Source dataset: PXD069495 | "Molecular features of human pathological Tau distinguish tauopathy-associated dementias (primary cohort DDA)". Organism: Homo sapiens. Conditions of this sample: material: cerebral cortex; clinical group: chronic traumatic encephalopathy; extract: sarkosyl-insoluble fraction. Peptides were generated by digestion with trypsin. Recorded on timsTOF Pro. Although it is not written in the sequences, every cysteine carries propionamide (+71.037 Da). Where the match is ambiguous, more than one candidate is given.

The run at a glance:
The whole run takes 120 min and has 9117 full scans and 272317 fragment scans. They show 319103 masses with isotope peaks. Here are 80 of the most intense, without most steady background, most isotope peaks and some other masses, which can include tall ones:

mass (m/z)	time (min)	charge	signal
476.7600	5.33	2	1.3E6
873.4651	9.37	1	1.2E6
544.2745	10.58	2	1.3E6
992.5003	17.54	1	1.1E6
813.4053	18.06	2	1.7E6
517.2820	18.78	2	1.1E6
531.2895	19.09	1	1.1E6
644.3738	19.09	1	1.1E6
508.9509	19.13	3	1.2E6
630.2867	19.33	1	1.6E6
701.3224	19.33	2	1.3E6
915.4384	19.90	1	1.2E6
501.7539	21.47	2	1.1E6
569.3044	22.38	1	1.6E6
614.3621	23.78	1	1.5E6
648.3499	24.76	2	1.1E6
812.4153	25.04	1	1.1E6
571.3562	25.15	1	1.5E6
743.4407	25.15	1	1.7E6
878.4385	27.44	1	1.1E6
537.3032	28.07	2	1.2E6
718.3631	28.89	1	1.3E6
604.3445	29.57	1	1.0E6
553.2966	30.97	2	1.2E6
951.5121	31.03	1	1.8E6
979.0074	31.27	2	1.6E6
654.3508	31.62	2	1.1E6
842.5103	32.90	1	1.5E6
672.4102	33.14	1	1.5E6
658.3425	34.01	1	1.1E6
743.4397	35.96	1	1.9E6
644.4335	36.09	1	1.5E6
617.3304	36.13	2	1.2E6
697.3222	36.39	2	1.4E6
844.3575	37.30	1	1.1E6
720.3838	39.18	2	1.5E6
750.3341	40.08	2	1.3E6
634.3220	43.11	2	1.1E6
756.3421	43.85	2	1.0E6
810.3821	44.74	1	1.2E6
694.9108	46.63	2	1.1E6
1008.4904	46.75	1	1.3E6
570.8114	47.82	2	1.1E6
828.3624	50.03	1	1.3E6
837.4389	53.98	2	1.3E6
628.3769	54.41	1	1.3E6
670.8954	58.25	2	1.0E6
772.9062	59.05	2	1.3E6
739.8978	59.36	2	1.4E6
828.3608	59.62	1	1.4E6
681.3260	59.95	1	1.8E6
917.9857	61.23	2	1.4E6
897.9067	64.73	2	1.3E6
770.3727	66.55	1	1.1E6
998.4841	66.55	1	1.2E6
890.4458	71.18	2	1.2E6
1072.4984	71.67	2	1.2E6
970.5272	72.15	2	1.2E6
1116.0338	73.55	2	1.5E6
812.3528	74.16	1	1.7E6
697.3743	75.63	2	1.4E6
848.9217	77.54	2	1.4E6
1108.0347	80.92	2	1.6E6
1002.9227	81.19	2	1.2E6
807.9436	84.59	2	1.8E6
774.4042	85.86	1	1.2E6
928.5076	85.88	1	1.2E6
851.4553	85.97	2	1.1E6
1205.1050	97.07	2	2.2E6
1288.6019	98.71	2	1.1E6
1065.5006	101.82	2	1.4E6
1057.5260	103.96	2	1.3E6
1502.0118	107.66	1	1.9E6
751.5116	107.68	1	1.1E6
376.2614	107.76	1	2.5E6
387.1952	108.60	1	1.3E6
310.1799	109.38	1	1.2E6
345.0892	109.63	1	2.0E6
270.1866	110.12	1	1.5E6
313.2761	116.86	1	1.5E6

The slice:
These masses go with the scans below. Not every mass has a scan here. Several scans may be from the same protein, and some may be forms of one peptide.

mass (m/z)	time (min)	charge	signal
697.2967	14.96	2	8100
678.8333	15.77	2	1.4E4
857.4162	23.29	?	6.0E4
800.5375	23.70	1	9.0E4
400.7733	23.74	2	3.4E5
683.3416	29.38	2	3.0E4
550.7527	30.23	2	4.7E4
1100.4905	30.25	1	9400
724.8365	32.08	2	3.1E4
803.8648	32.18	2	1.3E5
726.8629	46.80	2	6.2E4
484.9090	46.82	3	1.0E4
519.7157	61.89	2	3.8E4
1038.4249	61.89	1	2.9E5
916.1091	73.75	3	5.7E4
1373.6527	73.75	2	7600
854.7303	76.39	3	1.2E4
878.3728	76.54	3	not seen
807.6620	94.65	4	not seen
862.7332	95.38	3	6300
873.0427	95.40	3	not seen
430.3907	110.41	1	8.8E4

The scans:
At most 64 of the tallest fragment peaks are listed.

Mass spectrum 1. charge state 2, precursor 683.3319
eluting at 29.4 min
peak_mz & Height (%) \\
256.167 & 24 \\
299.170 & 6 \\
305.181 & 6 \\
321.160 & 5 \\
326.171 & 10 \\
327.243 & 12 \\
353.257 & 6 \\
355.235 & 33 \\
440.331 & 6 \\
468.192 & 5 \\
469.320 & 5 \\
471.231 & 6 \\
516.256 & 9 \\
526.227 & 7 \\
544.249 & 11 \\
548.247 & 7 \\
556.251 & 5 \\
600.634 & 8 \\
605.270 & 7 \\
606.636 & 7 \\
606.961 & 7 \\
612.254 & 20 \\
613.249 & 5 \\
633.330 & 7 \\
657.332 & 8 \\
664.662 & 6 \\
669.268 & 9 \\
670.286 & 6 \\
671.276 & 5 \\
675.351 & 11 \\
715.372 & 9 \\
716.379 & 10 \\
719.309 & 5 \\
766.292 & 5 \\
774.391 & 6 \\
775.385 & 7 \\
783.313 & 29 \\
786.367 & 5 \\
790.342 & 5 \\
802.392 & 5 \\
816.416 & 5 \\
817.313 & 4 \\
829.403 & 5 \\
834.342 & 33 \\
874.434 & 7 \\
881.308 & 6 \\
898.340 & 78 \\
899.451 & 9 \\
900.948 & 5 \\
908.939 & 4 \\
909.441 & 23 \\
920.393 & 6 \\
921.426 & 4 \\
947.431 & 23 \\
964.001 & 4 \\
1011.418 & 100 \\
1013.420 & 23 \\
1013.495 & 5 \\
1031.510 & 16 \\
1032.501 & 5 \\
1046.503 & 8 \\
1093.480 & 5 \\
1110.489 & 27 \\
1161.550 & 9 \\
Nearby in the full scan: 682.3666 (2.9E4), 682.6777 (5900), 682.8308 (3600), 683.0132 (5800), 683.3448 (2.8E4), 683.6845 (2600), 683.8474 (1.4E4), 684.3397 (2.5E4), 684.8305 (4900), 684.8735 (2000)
Peptide candidates:
1. AALVIDNGSGM[Oxidation]CK [0.99]
From: Actin, cytoplasmic 2 (ACTG1, P63261)
Peak annotations: 1011.418 [y9], 898.340 [y8], 355.235 [b4], 834.342 [y8-CH4SO], 783.313 [y7], 1110.489 [y10], 256.167 [b3], 947.431 [y9-CH4SO], 612.254 [y5], 669.268 [y6], 605.270 [y6-CH4SO], 548.247 [y5-CH4SO], 881.308 [y8-NH3], 766.292 [y7-NH3], 321.160 [y2], 1093.480 [y10-NH3], 468.192 [y3]

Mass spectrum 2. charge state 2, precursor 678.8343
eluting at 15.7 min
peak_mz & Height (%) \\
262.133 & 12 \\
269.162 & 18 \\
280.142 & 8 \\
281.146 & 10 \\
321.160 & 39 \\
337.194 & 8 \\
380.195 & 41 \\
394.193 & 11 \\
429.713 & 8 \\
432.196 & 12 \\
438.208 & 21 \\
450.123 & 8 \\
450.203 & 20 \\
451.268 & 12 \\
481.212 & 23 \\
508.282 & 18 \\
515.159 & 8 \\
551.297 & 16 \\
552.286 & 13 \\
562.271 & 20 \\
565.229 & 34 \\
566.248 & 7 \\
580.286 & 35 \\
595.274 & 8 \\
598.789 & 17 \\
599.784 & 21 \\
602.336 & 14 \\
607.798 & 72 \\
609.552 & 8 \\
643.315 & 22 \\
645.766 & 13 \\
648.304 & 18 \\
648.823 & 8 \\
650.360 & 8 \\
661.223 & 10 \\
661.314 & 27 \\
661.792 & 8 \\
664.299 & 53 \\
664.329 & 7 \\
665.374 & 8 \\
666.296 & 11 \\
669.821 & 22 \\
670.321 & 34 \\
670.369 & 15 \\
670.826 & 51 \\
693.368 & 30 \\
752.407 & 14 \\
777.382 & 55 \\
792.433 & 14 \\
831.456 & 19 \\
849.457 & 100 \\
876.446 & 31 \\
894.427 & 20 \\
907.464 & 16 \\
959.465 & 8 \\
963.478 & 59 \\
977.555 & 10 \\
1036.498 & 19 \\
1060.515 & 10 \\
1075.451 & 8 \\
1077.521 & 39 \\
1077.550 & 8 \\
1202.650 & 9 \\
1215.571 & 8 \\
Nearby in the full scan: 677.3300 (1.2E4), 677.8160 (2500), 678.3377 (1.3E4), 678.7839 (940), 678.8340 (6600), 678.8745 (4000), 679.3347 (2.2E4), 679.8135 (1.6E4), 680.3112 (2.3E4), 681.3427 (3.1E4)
Peptide candidates:
1. AAHNSVIVDECK [0.99]
From: Excitatory amino acid transporter 2 (SLC1A2, P43004)
Peak annotations: 607.798 [y10++], 963.478 [y8], 777.382 [y6], 664.299 [y5], 670.826 [prec-NH3++ 13C], 380.195 [y6-H2O++], 321.160 [y2], 1077.521 [y9], 580.286 [b6], 565.229 [y4], 670.321 [prec-NH3++], 876.446 [y7], 693.368 [b7], 481.212 [b5], 643.315 [y11++], 669.821 [prec-H2O++], 438.208 [int HNSV], 562.271 [b6-H2O], 450.203 [y3], 1036.498 [b10], 598.789 [y10-H2O++], 907.464 [b9], 792.433 [b8], 552.286 [a6], 432.196 [y3-H2O], 262.133 [b3-H2O], 1060.515 [y9-NH3], 665.374 [a7], 280.142 [b3]

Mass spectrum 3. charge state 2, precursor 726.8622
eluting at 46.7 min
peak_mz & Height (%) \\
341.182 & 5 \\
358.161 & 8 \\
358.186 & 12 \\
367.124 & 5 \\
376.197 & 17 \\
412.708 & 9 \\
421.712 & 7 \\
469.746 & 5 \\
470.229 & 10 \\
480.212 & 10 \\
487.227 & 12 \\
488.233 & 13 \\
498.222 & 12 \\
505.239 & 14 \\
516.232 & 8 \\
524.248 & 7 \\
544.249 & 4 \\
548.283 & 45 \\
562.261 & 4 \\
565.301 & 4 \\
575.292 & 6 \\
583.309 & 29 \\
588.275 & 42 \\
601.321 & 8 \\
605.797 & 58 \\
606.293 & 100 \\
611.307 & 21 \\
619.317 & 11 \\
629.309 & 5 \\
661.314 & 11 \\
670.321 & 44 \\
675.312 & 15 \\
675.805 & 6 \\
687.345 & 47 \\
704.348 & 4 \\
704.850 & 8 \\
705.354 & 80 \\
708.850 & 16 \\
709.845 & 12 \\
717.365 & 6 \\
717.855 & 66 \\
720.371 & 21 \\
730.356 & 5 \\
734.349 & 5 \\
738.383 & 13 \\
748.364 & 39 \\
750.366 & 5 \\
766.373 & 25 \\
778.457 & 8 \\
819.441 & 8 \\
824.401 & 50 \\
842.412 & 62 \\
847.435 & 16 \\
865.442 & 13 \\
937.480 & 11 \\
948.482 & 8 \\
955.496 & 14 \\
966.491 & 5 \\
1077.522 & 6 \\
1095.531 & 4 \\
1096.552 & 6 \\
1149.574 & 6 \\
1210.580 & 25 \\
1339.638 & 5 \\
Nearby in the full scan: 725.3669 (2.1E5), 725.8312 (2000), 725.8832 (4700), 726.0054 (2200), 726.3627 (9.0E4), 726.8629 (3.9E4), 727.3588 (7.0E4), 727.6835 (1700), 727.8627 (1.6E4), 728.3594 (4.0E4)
Peptide candidates:
1. [Acetyl]-LAMYNLSLEGSGR [0.90]
From: Cysteine-rich protein 2-binding protein (KAT14, Q9H8E8)
Peak annotations: 705.354 [y7], 717.855 [prec-H2O++], 687.345 [y7-H2O], 548.283 [y10++], 748.364 [b6], 720.371 [a6], 376.197 [y4], 505.239 [y5], 358.186 [b3], 487.227 [y5-H2O], 948.482 [b8], 1077.522 [b9], 730.356 [b6-H2O], 1095.531 [y10]

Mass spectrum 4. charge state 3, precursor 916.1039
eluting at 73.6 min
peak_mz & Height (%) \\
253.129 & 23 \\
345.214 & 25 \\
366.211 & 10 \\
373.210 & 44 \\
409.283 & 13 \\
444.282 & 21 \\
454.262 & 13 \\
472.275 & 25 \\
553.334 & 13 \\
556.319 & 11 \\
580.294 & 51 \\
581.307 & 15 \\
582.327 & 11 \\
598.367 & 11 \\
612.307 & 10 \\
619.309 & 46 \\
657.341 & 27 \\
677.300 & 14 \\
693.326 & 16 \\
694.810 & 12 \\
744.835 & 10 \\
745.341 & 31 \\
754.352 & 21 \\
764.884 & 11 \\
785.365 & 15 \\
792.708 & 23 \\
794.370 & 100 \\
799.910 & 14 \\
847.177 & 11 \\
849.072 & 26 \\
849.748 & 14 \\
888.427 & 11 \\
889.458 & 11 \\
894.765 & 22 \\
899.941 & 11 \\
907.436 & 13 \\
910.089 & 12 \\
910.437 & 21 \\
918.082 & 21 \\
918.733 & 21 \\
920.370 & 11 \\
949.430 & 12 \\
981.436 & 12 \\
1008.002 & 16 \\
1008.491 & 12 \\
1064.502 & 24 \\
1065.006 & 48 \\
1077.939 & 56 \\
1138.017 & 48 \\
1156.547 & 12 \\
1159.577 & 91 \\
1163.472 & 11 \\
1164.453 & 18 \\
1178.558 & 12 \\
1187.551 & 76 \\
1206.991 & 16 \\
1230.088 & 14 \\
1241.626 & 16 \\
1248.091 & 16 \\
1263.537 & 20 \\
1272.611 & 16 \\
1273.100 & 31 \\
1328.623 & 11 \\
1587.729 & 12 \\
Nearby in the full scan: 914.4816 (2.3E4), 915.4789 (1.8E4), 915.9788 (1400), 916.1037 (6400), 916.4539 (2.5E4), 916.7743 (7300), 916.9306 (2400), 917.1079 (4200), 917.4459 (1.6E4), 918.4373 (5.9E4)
Peptide candidates:
1. TTGIVM[Oxidation]DSGDGVTHTVPIYEGYALPH [0.90]
From: Actin, cytoplasmic 2 (ACTG1, P63261) (or a close relative)
Peak annotations: 794.370 [b16++], 1159.577 [y10], 1187.551 [y22++], 580.294 [y10++], 1065.006 [b21-H2O++], 1138.017 [y21++], 619.309 [b6], 373.210 [b4], 657.341 [y6], 345.214 [a4], 472.275 [b5], 1064.502 [y20++], 253.129 [y2], 910.437 [prec-NH3+++], 444.282 [a5], 1272.611 [y24++], 785.365 [b16-H2O++], 454.262 [b5-H2O], 1587.729 [b16], 949.430 [y8], 1178.558 [y22-H2O++], 744.835 [b15++], 366.211 [y3]

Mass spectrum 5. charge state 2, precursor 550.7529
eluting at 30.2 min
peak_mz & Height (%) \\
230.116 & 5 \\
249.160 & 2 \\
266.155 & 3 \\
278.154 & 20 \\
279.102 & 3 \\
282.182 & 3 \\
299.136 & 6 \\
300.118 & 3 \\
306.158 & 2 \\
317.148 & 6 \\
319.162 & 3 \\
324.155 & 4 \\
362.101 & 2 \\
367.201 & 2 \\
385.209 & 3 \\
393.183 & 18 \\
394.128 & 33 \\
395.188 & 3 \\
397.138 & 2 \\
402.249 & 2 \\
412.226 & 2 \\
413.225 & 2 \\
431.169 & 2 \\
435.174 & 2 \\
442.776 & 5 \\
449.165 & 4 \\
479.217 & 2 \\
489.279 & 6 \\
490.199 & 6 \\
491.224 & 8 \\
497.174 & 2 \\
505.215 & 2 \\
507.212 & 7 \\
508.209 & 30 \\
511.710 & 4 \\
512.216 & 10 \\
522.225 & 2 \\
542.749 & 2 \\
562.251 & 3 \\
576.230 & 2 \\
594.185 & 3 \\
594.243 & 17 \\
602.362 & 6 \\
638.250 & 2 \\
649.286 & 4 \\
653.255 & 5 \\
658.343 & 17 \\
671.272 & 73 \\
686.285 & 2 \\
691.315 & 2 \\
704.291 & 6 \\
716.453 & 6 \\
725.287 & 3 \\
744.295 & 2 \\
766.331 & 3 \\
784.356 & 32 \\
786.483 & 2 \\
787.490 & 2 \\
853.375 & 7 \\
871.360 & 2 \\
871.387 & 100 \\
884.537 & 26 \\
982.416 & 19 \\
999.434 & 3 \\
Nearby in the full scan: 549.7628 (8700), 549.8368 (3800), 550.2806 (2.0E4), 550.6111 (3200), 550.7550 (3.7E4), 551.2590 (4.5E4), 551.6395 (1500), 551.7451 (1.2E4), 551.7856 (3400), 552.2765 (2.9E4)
Peptide candidates:
1. TQSIYDDMK [0.99]
From: Excitatory amino acid transporter 2 (SLC1A2, P43004)
Peak annotations: 871.387 [y7], 671.272 [y5], 394.128 [int YDD], 784.356 [y6], 508.209 [y4], 278.154 [y2], 982.416 [y8-NH3], 393.183 [y3], 491.224 [y8-H2O++], 853.375 [y7-H2O], 507.212 [int IYDD], 317.148 [b3], 299.136 [b3-H2O], 490.199 [y4-H2O], 653.255 [y5-H2O], 230.116 [b2], 999.434 [y8], 300.118 [b3-NH3], 412.226 [b4-H2O], 479.217 [int SIYD], 362.101 [int DDM]

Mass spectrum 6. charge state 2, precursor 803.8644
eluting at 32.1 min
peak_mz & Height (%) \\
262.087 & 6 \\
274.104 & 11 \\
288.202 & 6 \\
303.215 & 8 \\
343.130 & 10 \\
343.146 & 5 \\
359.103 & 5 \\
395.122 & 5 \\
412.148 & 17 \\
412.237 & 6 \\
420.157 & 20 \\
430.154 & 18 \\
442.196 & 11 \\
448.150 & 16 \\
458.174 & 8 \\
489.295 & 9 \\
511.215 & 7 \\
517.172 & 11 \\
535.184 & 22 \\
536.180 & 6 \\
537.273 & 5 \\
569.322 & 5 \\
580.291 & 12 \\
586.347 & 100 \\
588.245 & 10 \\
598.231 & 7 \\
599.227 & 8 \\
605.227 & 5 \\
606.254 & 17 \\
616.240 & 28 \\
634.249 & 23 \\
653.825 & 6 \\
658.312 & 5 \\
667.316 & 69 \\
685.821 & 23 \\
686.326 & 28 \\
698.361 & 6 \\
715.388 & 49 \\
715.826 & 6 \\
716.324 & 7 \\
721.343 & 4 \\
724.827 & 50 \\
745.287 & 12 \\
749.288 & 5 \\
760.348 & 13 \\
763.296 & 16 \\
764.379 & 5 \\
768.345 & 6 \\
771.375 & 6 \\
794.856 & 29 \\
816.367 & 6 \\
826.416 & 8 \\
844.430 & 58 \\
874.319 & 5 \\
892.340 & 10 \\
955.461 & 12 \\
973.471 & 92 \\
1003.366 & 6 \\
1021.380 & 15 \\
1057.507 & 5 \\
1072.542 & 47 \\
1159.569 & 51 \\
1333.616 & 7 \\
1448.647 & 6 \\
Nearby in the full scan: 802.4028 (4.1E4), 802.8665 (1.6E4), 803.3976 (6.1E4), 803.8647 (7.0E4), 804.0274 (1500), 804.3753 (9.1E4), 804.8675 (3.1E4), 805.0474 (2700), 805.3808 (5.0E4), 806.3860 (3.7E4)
Peptide candidates:
1. SADCSVEEEPWKR [0.99]
From: Excitatory amino acid transporter 2 (SLC1A2, P43004)
Peak annotations: 586.347 [y4], 973.471 [y7], 667.316 [y10++], 844.430 [y6], 1159.569 [y9], 724.827 [y11++], 715.388 [y5], 1072.542 [y8], 794.856 [prec-H2O++], 616.240 [b6-H2O], 634.249 [b6], 535.184 [b5], 420.157 [a4], 606.254 [a6], 448.150 [b4], 763.296 [b7], 1021.380 [b9], 760.348 [y12++], 955.461 [y7-H2O], 580.291 [y9++], 745.287 [b7-H2O], 274.104 [b3], 517.172 [b5-H2O], 892.340 [b8], 489.295 [y3], 826.416 [y6-H2O], 303.215 [y2], 1333.616 [y10], 716.324 [y11-NH3++], 1003.366 [b9-H2O], 412.237 [int PWK], 715.826 [y11-H2O++], 262.087 [int CS], 1448.647 [y11], 698.361 [y5-NH3], 569.322 [y4-NH3], 874.319 [b8-H2O], 658.312 [y10-H2O++]

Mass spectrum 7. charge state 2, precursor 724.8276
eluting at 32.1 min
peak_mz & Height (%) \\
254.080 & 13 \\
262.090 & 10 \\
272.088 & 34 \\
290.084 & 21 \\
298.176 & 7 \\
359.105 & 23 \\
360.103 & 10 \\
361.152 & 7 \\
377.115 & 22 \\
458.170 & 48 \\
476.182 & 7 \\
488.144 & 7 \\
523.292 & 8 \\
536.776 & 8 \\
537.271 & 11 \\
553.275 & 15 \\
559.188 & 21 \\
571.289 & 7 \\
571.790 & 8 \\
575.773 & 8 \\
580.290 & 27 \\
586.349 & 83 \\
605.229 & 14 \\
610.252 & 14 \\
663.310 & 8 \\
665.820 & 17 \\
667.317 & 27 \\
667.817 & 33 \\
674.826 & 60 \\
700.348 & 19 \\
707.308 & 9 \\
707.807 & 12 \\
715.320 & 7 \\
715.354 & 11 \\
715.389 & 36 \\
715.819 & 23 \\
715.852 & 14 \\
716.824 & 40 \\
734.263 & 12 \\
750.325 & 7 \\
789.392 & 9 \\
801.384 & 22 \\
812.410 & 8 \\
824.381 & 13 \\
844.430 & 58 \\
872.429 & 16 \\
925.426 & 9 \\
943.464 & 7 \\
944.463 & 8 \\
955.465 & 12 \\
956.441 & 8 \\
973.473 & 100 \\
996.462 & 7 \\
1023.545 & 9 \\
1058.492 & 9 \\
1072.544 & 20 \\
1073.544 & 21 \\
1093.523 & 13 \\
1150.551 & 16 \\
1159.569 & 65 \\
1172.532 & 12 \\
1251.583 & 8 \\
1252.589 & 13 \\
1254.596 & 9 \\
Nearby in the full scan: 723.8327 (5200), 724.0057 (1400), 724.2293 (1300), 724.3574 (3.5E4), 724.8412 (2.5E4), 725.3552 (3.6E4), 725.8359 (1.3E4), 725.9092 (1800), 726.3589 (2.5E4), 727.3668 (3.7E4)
Relative to scan 6, the neutral mass is about 158.07 Da lighter. Recurring here: scan 6's y4, y5, y6, y7, y8, y9, y9++ and y10++. Shifted by that mass: that scan's b4 to 290.084 (b2 here), b5 to 377.115 (b3 here), b6 to 476.182 (b4 here), b7 to 605.229 (b5 here), b8 to 734.263 (b6 here).
Peptide candidates:
1. DCSVEEEPWKR [0.99]
From: Excitatory amino acid transporter 2 (SLC1A2, P43004)
Peak annotations: 973.473 [y7], 586.349 [y4], 1159.569 [y9], 844.430 [y6], 458.170 [b4-H2O], 715.389 [y5], 667.817 [y10++ 13C], 580.290 [y9++], 667.317 [y10++], 359.105 [b3-H2O], 715.819 [prec-H2O++], 377.115 [b3], 1073.544 [y8 13C], 290.084 [b2], 1072.544 [y8], 605.229 [b5], 955.465 [y7-H2O], 734.263 [b6], 262.090 [a2], 536.776 [y8++], 571.790 [y9-H2O++ 13C], 956.441 [y7-NH3], 571.289 [y9-H2O++], 361.152 [int CSV], 476.182 [b4]

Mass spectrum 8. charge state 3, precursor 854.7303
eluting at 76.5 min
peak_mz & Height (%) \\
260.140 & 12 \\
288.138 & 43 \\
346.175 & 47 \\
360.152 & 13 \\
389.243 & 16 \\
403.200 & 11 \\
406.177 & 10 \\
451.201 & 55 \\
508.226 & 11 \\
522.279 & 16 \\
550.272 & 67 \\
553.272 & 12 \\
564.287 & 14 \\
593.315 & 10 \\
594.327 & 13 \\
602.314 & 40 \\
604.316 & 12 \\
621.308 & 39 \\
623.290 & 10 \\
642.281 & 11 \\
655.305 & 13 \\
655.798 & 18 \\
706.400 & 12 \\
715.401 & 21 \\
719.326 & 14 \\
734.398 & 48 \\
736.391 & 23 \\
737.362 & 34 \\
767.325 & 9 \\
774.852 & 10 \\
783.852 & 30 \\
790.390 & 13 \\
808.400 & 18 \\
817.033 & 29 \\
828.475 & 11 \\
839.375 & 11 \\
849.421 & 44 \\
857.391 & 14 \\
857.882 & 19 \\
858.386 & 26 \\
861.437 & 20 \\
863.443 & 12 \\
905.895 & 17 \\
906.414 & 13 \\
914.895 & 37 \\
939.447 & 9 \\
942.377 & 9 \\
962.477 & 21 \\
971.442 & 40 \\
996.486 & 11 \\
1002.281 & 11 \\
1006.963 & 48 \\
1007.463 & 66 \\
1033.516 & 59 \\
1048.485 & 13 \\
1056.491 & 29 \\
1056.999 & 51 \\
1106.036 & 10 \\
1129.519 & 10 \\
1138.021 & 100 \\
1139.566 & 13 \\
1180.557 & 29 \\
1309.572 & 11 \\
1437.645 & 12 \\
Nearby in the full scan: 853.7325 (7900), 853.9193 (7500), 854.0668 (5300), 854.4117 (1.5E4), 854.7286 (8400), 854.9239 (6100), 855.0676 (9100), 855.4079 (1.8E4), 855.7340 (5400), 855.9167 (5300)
Peptide candidates:
1. LCYVALDFEQEM[Oxidation]AT[Dehydrated]AASSSSLEK [0.45]
2. LCYVALDFEQEM[Oxidation]ATAASSSS[Dehydrated]LEK [0.05]
3. LCYVALDFEQEM[Oxidation]ATAASSS[Dehydrated]SLEK [0.05]
4. LCYVALDFEQEM[Oxidation]ATAAS[Dehydrated]SSSLEK [0.05]
From: Actin, cytoplasmic 2 (ACTG1, P63261) (or a close relative), if the peptide is right
Peak annotations (first sequence): 1138.021 [y21++], 550.272 [b4], 1007.463 [y19++ 13C], 1033.516 [y11], 451.201 [b3], 1056.999 [y20++ 13C], 734.398 [b6], 1006.963 [y19++], 849.421 [b7], 288.138 [b2], 971.442 [y18++], 621.308 [b5], 914.895 [y17++], 737.362 [y7], 783.852 [y15++], 1056.491 [y20++], 1180.557 [y12], 817.033 [y22+++], 962.477 [y10], 861.437 [y9-H2O], 808.400 [y8], 905.895 [y17-H2O++], 389.243 [y3], 857.391 [y16++], 719.326 [y14++], 790.390 [y8-H2O], 655.305 [y13++], 1437.645 [y14], 260.140 [a2], 706.400 [a6], 996.486 [b8], 508.226 [int CYVA], 1309.572 [y13], 1129.519 [y21-NH3++], 593.315 [a5], 774.852 [y15-H2O++], 939.447 [y18-CH4SO++]

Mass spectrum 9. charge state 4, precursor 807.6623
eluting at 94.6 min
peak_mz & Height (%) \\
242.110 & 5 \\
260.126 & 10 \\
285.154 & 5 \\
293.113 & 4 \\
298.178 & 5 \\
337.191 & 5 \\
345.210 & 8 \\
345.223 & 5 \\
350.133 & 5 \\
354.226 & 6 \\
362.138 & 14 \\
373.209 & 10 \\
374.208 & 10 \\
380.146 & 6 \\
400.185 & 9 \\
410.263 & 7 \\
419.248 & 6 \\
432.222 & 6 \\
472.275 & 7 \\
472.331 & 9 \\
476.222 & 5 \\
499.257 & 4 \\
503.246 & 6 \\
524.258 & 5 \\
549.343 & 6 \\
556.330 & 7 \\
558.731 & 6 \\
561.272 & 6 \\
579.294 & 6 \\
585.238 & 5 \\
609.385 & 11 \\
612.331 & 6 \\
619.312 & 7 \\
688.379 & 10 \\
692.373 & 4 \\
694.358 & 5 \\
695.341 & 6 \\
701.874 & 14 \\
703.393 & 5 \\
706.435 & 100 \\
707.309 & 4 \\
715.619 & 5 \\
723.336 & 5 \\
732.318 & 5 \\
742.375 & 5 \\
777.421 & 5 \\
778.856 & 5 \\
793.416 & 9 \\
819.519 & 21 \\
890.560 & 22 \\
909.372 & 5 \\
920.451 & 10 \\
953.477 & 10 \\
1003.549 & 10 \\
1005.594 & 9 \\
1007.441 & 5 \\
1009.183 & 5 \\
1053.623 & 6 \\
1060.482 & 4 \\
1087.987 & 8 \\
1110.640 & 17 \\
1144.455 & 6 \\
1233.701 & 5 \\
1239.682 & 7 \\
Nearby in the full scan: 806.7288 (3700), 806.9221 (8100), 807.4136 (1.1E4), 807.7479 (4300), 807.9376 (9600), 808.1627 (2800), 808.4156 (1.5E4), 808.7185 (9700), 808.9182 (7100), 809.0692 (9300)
Peptide candidates:
1. TTGIVM[Oxidation]DS[Formyl]GDGVTHTVPIYEGYALPHAILR [0.20]
2. TTGIVM[Oxidation]DSGDGVTHT[Formyl]VPIYEGYALPHAILR [0.10]
3. TTGIVM[Oxidation]DSGDGVT[Formyl]HTVPIYEGYALPHAILR [0.10]
From: Actin, cytoplasmic 2 (ACTG1, P63261) (or a close relative), if the peptide is right
Peak annotations (first sequence): 706.435 [y6], 890.560 [y8], 819.519 [y7], 1110.640 [y10], 362.138 [int VM[Oxidation]D], 701.874 [y12++], 609.385 [y5], 260.126 [b3], 373.209 [b4], 374.208 [int PIY], 472.331 [y4], 1087.987 [b21++], 345.210 [y6-NH3++], 410.263 [y7++], 619.312 [b6], 1239.682 [y11], 472.275 [b5], 1053.623 [y9], 242.110 [b3-H2O], 723.336 [int PIYEGY], 350.133 [int YEG], 298.178 [int TVP], 1009.183 [y28+++], 293.113 [int YE]

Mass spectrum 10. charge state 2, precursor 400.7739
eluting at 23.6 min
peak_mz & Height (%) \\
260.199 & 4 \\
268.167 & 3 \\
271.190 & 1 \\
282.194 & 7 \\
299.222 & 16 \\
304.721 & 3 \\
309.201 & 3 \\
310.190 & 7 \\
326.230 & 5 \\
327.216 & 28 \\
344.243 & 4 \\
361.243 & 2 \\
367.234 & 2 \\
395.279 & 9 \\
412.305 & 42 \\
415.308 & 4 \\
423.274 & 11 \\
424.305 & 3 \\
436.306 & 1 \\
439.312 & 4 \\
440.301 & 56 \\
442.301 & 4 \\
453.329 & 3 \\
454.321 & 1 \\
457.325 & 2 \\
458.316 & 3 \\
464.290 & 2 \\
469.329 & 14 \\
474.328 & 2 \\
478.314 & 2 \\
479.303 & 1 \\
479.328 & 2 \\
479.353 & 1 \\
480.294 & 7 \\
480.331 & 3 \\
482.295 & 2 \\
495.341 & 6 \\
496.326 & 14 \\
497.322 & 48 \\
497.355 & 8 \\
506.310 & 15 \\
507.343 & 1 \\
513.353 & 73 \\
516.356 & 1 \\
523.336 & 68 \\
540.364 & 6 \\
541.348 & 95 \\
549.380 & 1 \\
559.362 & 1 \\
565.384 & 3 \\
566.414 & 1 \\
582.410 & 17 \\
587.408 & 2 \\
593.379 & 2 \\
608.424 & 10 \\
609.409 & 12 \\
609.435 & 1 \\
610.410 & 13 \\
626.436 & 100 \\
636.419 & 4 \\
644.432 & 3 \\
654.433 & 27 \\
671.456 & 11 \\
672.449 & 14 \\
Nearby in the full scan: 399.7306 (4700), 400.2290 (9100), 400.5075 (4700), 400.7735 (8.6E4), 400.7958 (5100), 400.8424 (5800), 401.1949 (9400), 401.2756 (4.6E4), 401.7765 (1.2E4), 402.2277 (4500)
Peptide candidates:
1. RGILTLK [0.90]
From: Actin, cytoplasmic 2 (ACTG1, P63261) (or a close relative)
Peak annotations: 626.436 [y6-H2O], 541.348 [b5], 513.353 [a5], 523.336 [b5-H2O], 440.301 [b4], 412.305 [a4], 327.216 [b3], 654.433 [b6], 299.222 [a3], 423.274 [b4-NH3], 310.190 [b3-NH3], 260.199 [y2], 636.419 [b6-H2O], 309.201 [b3-H2O], 644.432 [y6], 474.328 [y4], 361.243 [y3], 587.408 [y5]

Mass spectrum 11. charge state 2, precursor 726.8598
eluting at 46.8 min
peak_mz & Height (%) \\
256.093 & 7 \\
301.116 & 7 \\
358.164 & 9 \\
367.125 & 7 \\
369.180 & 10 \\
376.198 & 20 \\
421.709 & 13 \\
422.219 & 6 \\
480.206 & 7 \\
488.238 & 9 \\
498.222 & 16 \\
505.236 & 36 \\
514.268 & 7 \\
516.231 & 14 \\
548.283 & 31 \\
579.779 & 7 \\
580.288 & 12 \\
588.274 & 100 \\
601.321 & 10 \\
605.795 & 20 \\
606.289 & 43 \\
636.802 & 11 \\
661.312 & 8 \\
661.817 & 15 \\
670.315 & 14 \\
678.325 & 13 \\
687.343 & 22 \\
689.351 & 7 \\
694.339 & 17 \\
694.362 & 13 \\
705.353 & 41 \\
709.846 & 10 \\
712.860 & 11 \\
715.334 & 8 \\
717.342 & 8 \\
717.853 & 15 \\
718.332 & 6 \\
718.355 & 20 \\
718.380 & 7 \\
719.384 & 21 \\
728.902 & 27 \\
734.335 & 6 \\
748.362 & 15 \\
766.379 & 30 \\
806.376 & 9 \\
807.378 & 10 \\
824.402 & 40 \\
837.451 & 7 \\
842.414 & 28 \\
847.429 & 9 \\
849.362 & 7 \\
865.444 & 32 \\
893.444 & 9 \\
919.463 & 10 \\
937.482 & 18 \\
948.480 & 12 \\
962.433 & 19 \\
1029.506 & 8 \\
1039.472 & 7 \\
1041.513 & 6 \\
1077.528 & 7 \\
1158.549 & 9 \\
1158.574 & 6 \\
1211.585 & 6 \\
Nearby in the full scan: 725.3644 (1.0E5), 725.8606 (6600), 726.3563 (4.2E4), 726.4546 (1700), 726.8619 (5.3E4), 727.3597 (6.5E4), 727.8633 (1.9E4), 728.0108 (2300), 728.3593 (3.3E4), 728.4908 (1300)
Peptide candidates: no reliable match

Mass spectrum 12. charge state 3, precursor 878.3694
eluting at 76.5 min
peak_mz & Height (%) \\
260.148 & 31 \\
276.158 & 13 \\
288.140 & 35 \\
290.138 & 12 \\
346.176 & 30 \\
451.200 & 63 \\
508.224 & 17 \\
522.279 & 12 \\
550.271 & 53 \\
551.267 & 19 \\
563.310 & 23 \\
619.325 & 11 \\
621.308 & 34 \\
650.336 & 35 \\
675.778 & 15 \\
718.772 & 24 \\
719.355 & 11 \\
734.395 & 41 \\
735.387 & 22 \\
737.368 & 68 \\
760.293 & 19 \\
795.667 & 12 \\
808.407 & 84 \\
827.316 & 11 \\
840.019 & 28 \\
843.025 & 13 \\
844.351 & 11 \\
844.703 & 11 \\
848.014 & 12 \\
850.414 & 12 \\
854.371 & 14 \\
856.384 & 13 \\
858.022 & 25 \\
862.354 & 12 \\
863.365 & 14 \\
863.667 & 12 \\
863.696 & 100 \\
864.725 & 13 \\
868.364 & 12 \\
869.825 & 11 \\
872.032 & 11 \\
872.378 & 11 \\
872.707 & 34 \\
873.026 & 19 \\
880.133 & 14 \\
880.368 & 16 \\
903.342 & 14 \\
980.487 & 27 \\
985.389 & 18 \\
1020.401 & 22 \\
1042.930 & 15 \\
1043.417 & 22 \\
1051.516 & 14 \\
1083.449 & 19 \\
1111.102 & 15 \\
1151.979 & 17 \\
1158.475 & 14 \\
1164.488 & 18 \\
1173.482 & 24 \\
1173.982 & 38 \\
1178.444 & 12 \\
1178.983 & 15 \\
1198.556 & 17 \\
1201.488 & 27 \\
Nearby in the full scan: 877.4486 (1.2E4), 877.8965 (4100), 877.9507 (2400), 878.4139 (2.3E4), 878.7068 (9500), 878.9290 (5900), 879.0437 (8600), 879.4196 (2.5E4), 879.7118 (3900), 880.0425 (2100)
Peptide candidates:
1. LCYVALDFEQEM[Oxidation]ATAASSSSLEK + an iron(III) ion in place of three protons (+52.911 Da) (site open) [0.90]
From: Actin, cytoplasmic 2 (ACTG1, P63261) (or a close relative)
Peak annotations: 808.407 [y8], 737.368 [y7], 451.200 [b3], 550.271 [b4], 734.395 [b6], 1173.982 [y21++ 13C], 288.140 [b2], 650.336 [y6], 621.308 [b5], 872.707 [prec-NH3+++], 260.148 [a2], 980.487 [y10], 1173.482 [y21++], 563.310 [y5], 1083.449 [y20-NH3++], 1164.488 [y21-H2O++], 508.224 [int CYVA], 1198.556 [y12], 1051.516 [y11], 276.158 [y2], 522.279 [a4], 1178.444 [b9], 719.355 [y7-H2O], 872.378 [prec-H2O+++]

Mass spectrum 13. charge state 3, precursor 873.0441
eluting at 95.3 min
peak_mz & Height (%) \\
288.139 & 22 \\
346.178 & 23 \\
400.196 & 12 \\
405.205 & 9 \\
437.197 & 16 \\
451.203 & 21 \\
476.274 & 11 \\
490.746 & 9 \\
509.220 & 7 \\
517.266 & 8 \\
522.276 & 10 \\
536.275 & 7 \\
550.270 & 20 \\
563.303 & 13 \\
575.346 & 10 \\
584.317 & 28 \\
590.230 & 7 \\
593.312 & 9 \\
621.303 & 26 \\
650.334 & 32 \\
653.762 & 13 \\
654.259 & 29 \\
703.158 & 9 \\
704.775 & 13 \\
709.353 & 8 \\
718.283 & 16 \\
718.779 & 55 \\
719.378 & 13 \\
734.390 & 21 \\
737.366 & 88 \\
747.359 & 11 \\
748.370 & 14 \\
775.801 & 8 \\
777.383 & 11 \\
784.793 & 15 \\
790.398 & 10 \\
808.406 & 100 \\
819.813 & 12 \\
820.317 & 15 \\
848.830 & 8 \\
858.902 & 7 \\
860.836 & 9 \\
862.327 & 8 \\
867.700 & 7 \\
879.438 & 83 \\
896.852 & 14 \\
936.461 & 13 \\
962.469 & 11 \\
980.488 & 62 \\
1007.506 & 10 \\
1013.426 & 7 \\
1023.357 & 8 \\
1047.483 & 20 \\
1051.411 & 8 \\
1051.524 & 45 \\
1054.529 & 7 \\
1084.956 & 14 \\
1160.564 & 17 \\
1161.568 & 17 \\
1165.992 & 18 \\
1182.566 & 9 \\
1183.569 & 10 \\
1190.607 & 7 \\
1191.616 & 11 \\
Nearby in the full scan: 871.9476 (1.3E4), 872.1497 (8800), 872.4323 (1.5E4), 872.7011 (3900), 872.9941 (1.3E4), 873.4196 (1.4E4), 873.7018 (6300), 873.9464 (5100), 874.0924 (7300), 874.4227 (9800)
Relative to scan 12, the neutral mass is about 15.98 Da lighter. Shared peaks include that scan's b5, b6, y5, y6, y7, y8, y10 and y11. Moved by the same mass: that scan's y12 to 1182.566.
Peptide candidates:
1. LCYVALDFEQEMATAASSSSLEK plus an iron(III) ion in place of three protons (+52.911 Da), site not determined [0.90]
From: Actin, cytoplasmic 2 (ACTG1, P63261) (or a close relative)
Peak annotations: 808.406 [y8], 737.366 [y7], 879.438 [y9], 980.488 [y10], 1051.524 [y11], 650.334 [y6], 621.303 [b5], 288.139 [b2], 451.203 [b3], 734.390 [b6], 550.270 [b4], 563.303 [y5], 476.274 [y4], 962.469 [y10-H2O], 522.276 [a4], 1183.569 [y12 13C], 790.398 [y8-H2O], 490.746 [y10++], 593.312 [a5], 1182.566 [y12], 517.266 [y11-H2O++]

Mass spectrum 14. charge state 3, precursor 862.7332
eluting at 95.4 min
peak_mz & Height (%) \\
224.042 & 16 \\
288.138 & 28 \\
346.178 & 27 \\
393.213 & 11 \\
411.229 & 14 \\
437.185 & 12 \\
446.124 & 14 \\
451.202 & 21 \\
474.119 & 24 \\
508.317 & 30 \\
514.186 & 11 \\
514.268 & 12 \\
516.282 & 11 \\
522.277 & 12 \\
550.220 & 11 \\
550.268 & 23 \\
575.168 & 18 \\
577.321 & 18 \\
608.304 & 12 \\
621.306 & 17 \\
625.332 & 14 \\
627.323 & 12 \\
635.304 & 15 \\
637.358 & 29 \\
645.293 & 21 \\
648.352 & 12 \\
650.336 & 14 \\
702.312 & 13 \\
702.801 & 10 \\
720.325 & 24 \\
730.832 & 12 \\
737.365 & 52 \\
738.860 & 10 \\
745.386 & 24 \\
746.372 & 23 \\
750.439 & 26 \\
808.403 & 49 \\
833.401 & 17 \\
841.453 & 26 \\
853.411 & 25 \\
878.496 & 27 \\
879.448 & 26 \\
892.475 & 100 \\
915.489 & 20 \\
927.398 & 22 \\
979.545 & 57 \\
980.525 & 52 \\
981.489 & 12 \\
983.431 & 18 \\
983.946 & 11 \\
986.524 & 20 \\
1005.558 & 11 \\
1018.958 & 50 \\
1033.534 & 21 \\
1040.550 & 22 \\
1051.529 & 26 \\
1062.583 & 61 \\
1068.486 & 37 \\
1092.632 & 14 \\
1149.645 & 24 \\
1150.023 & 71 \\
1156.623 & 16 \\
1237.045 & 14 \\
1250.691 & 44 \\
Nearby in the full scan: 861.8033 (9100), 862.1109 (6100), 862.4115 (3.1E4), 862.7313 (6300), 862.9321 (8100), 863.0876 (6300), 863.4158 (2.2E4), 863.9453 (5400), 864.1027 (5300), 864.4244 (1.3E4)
Relative to scan 13, the neutral mass is about 30.93 Da lighter. Shared peaks include scan 13's b3, b4, b5, y6, y7, y8, y9 and y11.
Peptide candidates:
1. LCYVALDFEQEMATAASSSSLEK + a sodium ion in place of a proton (+21.982 Da) (site open) [0.90]
From: Actin, cytoplasmic 2 (ACTG1, P63261) (or a close relative)
Peak annotations: 1150.023 [y21++], 737.365 [y7], 1018.958 [y19++], 808.403 [y8], 1068.486 [y20++], 288.138 [b2], 1051.529 [y11], 879.448 [y9], 550.268 [b4], 451.202 [b3], 983.431 [y18++], 621.306 [b5], 650.336 [y6], 1237.045 [y22++], 437.185 [int CYV], 522.277 [a4]

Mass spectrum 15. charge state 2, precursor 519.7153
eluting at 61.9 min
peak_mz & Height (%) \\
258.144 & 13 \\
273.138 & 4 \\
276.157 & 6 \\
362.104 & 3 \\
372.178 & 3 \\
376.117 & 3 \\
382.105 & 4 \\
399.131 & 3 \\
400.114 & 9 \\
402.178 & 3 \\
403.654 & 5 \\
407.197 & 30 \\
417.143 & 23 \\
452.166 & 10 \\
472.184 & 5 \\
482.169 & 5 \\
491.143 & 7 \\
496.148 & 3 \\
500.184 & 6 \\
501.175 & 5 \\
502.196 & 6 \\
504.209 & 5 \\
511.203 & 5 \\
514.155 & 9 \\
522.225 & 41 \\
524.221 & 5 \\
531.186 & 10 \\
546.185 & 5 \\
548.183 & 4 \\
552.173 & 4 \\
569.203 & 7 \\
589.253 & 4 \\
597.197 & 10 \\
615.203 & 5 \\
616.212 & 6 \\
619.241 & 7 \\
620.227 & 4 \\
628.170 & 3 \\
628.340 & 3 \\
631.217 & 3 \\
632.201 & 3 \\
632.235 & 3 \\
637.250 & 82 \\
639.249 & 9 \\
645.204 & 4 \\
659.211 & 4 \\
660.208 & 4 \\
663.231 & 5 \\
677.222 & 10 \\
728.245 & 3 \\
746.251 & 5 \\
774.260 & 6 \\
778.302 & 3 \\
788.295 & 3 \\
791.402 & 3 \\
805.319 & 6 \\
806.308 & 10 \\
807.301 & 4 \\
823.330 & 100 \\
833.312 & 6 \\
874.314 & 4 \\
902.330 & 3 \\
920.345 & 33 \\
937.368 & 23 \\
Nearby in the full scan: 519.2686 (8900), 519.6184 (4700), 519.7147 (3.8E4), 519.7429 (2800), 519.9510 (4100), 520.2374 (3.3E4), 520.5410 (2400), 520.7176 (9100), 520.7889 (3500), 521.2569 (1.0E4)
Peptide candidates:
1. TNWDDMEK [0.99]
From: Actin, cytoplasmic 2 (ACTG1, P63261) (or a close relative)
Peak annotations: 823.330 [y6], 637.250 [y5], 522.225 [y4], 920.345 [y7-NH3], 407.197 [y3], 937.368 [y7], 417.143 [int WDD], 258.144 [y2-H2O], 531.186 [int NWDD], 806.308 [y6-NH3], 619.241 [y5-H2O], 491.143 [int DDME], 276.157 [y2], 500.184 [b4-NH3], 805.319 [y6-H2O], 511.203 [prec-NH3++], 615.203 [b5-NH3], 403.654 [y6-NH3++], 504.209 [y4-H2O], 746.251 [b6-NH3], 548.183 [int WDDM], 874.314 [b7-H2O], 620.227 [y5-NH3], 362.104 [int DDM], 402.178 [b3], 376.117 [int DME], 632.235 [b5]

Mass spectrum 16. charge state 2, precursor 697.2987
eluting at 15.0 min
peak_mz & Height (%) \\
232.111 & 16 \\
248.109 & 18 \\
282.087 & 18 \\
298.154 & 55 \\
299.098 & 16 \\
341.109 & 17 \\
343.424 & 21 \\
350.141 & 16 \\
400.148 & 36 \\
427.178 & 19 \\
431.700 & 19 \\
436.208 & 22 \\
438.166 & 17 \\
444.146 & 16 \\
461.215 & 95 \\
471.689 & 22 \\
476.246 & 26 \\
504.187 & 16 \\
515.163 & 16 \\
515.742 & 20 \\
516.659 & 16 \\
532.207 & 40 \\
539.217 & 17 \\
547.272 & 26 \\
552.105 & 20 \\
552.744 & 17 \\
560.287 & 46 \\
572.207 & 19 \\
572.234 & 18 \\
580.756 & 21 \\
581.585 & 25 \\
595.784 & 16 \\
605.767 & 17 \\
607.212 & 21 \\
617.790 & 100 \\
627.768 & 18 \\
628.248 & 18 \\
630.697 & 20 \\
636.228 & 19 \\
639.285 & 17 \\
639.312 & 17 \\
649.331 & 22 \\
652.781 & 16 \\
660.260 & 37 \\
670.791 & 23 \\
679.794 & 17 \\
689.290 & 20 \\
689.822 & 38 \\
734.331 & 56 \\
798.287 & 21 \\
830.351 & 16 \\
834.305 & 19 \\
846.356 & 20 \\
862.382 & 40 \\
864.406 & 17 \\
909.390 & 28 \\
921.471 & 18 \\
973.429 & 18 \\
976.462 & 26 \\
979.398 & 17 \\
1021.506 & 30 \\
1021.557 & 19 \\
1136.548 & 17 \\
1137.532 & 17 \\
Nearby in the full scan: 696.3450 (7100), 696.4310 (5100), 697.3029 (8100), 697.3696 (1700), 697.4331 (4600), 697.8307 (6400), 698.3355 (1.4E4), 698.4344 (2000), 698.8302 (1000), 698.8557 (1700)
Peptide candidates:
1. ESNSNQCVYAAH [0.65]
From: Excitatory amino acid transporter 2 (SLC1A2, P43004), if the peptide is right
Peak annotations: 461.215 [y4], 734.331 [y6], 298.154 [y3], 560.287 [y5], 862.382 [y7], 532.207 [b5], 660.260 [b6], 400.148 [b4-H2O], 431.700 [y7++], 834.305 [b7], 504.187 [int SNQC]

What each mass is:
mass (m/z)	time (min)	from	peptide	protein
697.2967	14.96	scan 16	ESNSNQCVYAAH (uncertain)	SLC1A2, if the peptide is right
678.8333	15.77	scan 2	AAHNSVIVDECK	SLC1A2
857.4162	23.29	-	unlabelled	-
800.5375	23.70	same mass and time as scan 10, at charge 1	RGILTLK	ACTG1 (or a close relative)
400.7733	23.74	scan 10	RGILTLK	ACTG1 (or a close relative)
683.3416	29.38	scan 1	AALVIDNGSGM[Oxidation]CK	ACTG1
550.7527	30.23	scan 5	TQSIYDDMK	SLC1A2
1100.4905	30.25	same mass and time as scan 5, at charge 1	TQSIYDDMK	SLC1A2
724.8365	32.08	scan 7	DCSVEEEPWKR	SLC1A2
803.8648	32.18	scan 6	SADCSVEEEPWKR	SLC1A2
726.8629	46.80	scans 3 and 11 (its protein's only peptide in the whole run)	[Acetyl]-LAMYNLSLEGSGR	KAT14 (rests on one peptide)
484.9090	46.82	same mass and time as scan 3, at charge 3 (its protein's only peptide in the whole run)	[Acetyl]-LAMYNLSLEGSGR	KAT14 (rests on one peptide)
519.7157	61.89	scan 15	TNWDDMEK	ACTG1 (or a close relative)
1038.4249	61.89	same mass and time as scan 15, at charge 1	TNWDDMEK	ACTG1 (or a close relative)
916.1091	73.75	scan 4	TTGIVM[Oxidation]DSGDGVTHTVPIYEGYALPH	ACTG1 (or a close relative)
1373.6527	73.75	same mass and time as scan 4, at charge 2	TTGIVM[Oxidation]DSGDGVTHTVPIYEGYALPH	ACTG1 (or a close relative)
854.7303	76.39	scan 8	LCYVALDFEQEM[Oxidation]AT[Dehydrated]AASSSSLEK (only a guess)	ACTG1 (or a close relative), if the peptide is right
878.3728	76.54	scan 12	LCYVALDFEQEM[Oxidation]ATAASSSSLEK + an iron(III) ion in place of three protons (+52.911 Da) (site open)	ACTG1 (or a close relative)
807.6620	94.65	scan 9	TTGIVM[Oxidation]DS[Formyl]GDGVTHTVPIYEGYALPHAILR (only a guess)	ACTG1 (or a close relative), if the peptide is right
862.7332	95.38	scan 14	LCYVALDFEQEMATAASSSSLEK with a sodium ion in place of a proton (+21.982 Da); the site is not settled	ACTG1 (or a close relative)
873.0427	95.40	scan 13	LCYVALDFEQEMATAASSSSLEK with an iron(III) ion in place of three protons (+52.911 Da); the site is not settled	ACTG1 (or a close relative)
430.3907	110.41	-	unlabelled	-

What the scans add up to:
- Scans 1, 4, 10, 12, 13, 14 and 15: 5 peptides of Actin, cytoplasmic 2 (ACTG1, P63261). These scans cover residues 6-18, 62-68, 77-84, 148-173 and 216-238 of its 375 residues. 4 of the peptides could also come from a close relative. Scans 8 and 9 may belong here too.
- Scans 2, 5, 6 and 7: 4 peptides of Excitatory amino acid transporter 2 (SLC1A2, P43004). These scans cover residues 519-527, 540-551 and 560-572 of its 574 residues. Scan 16 may belong here too.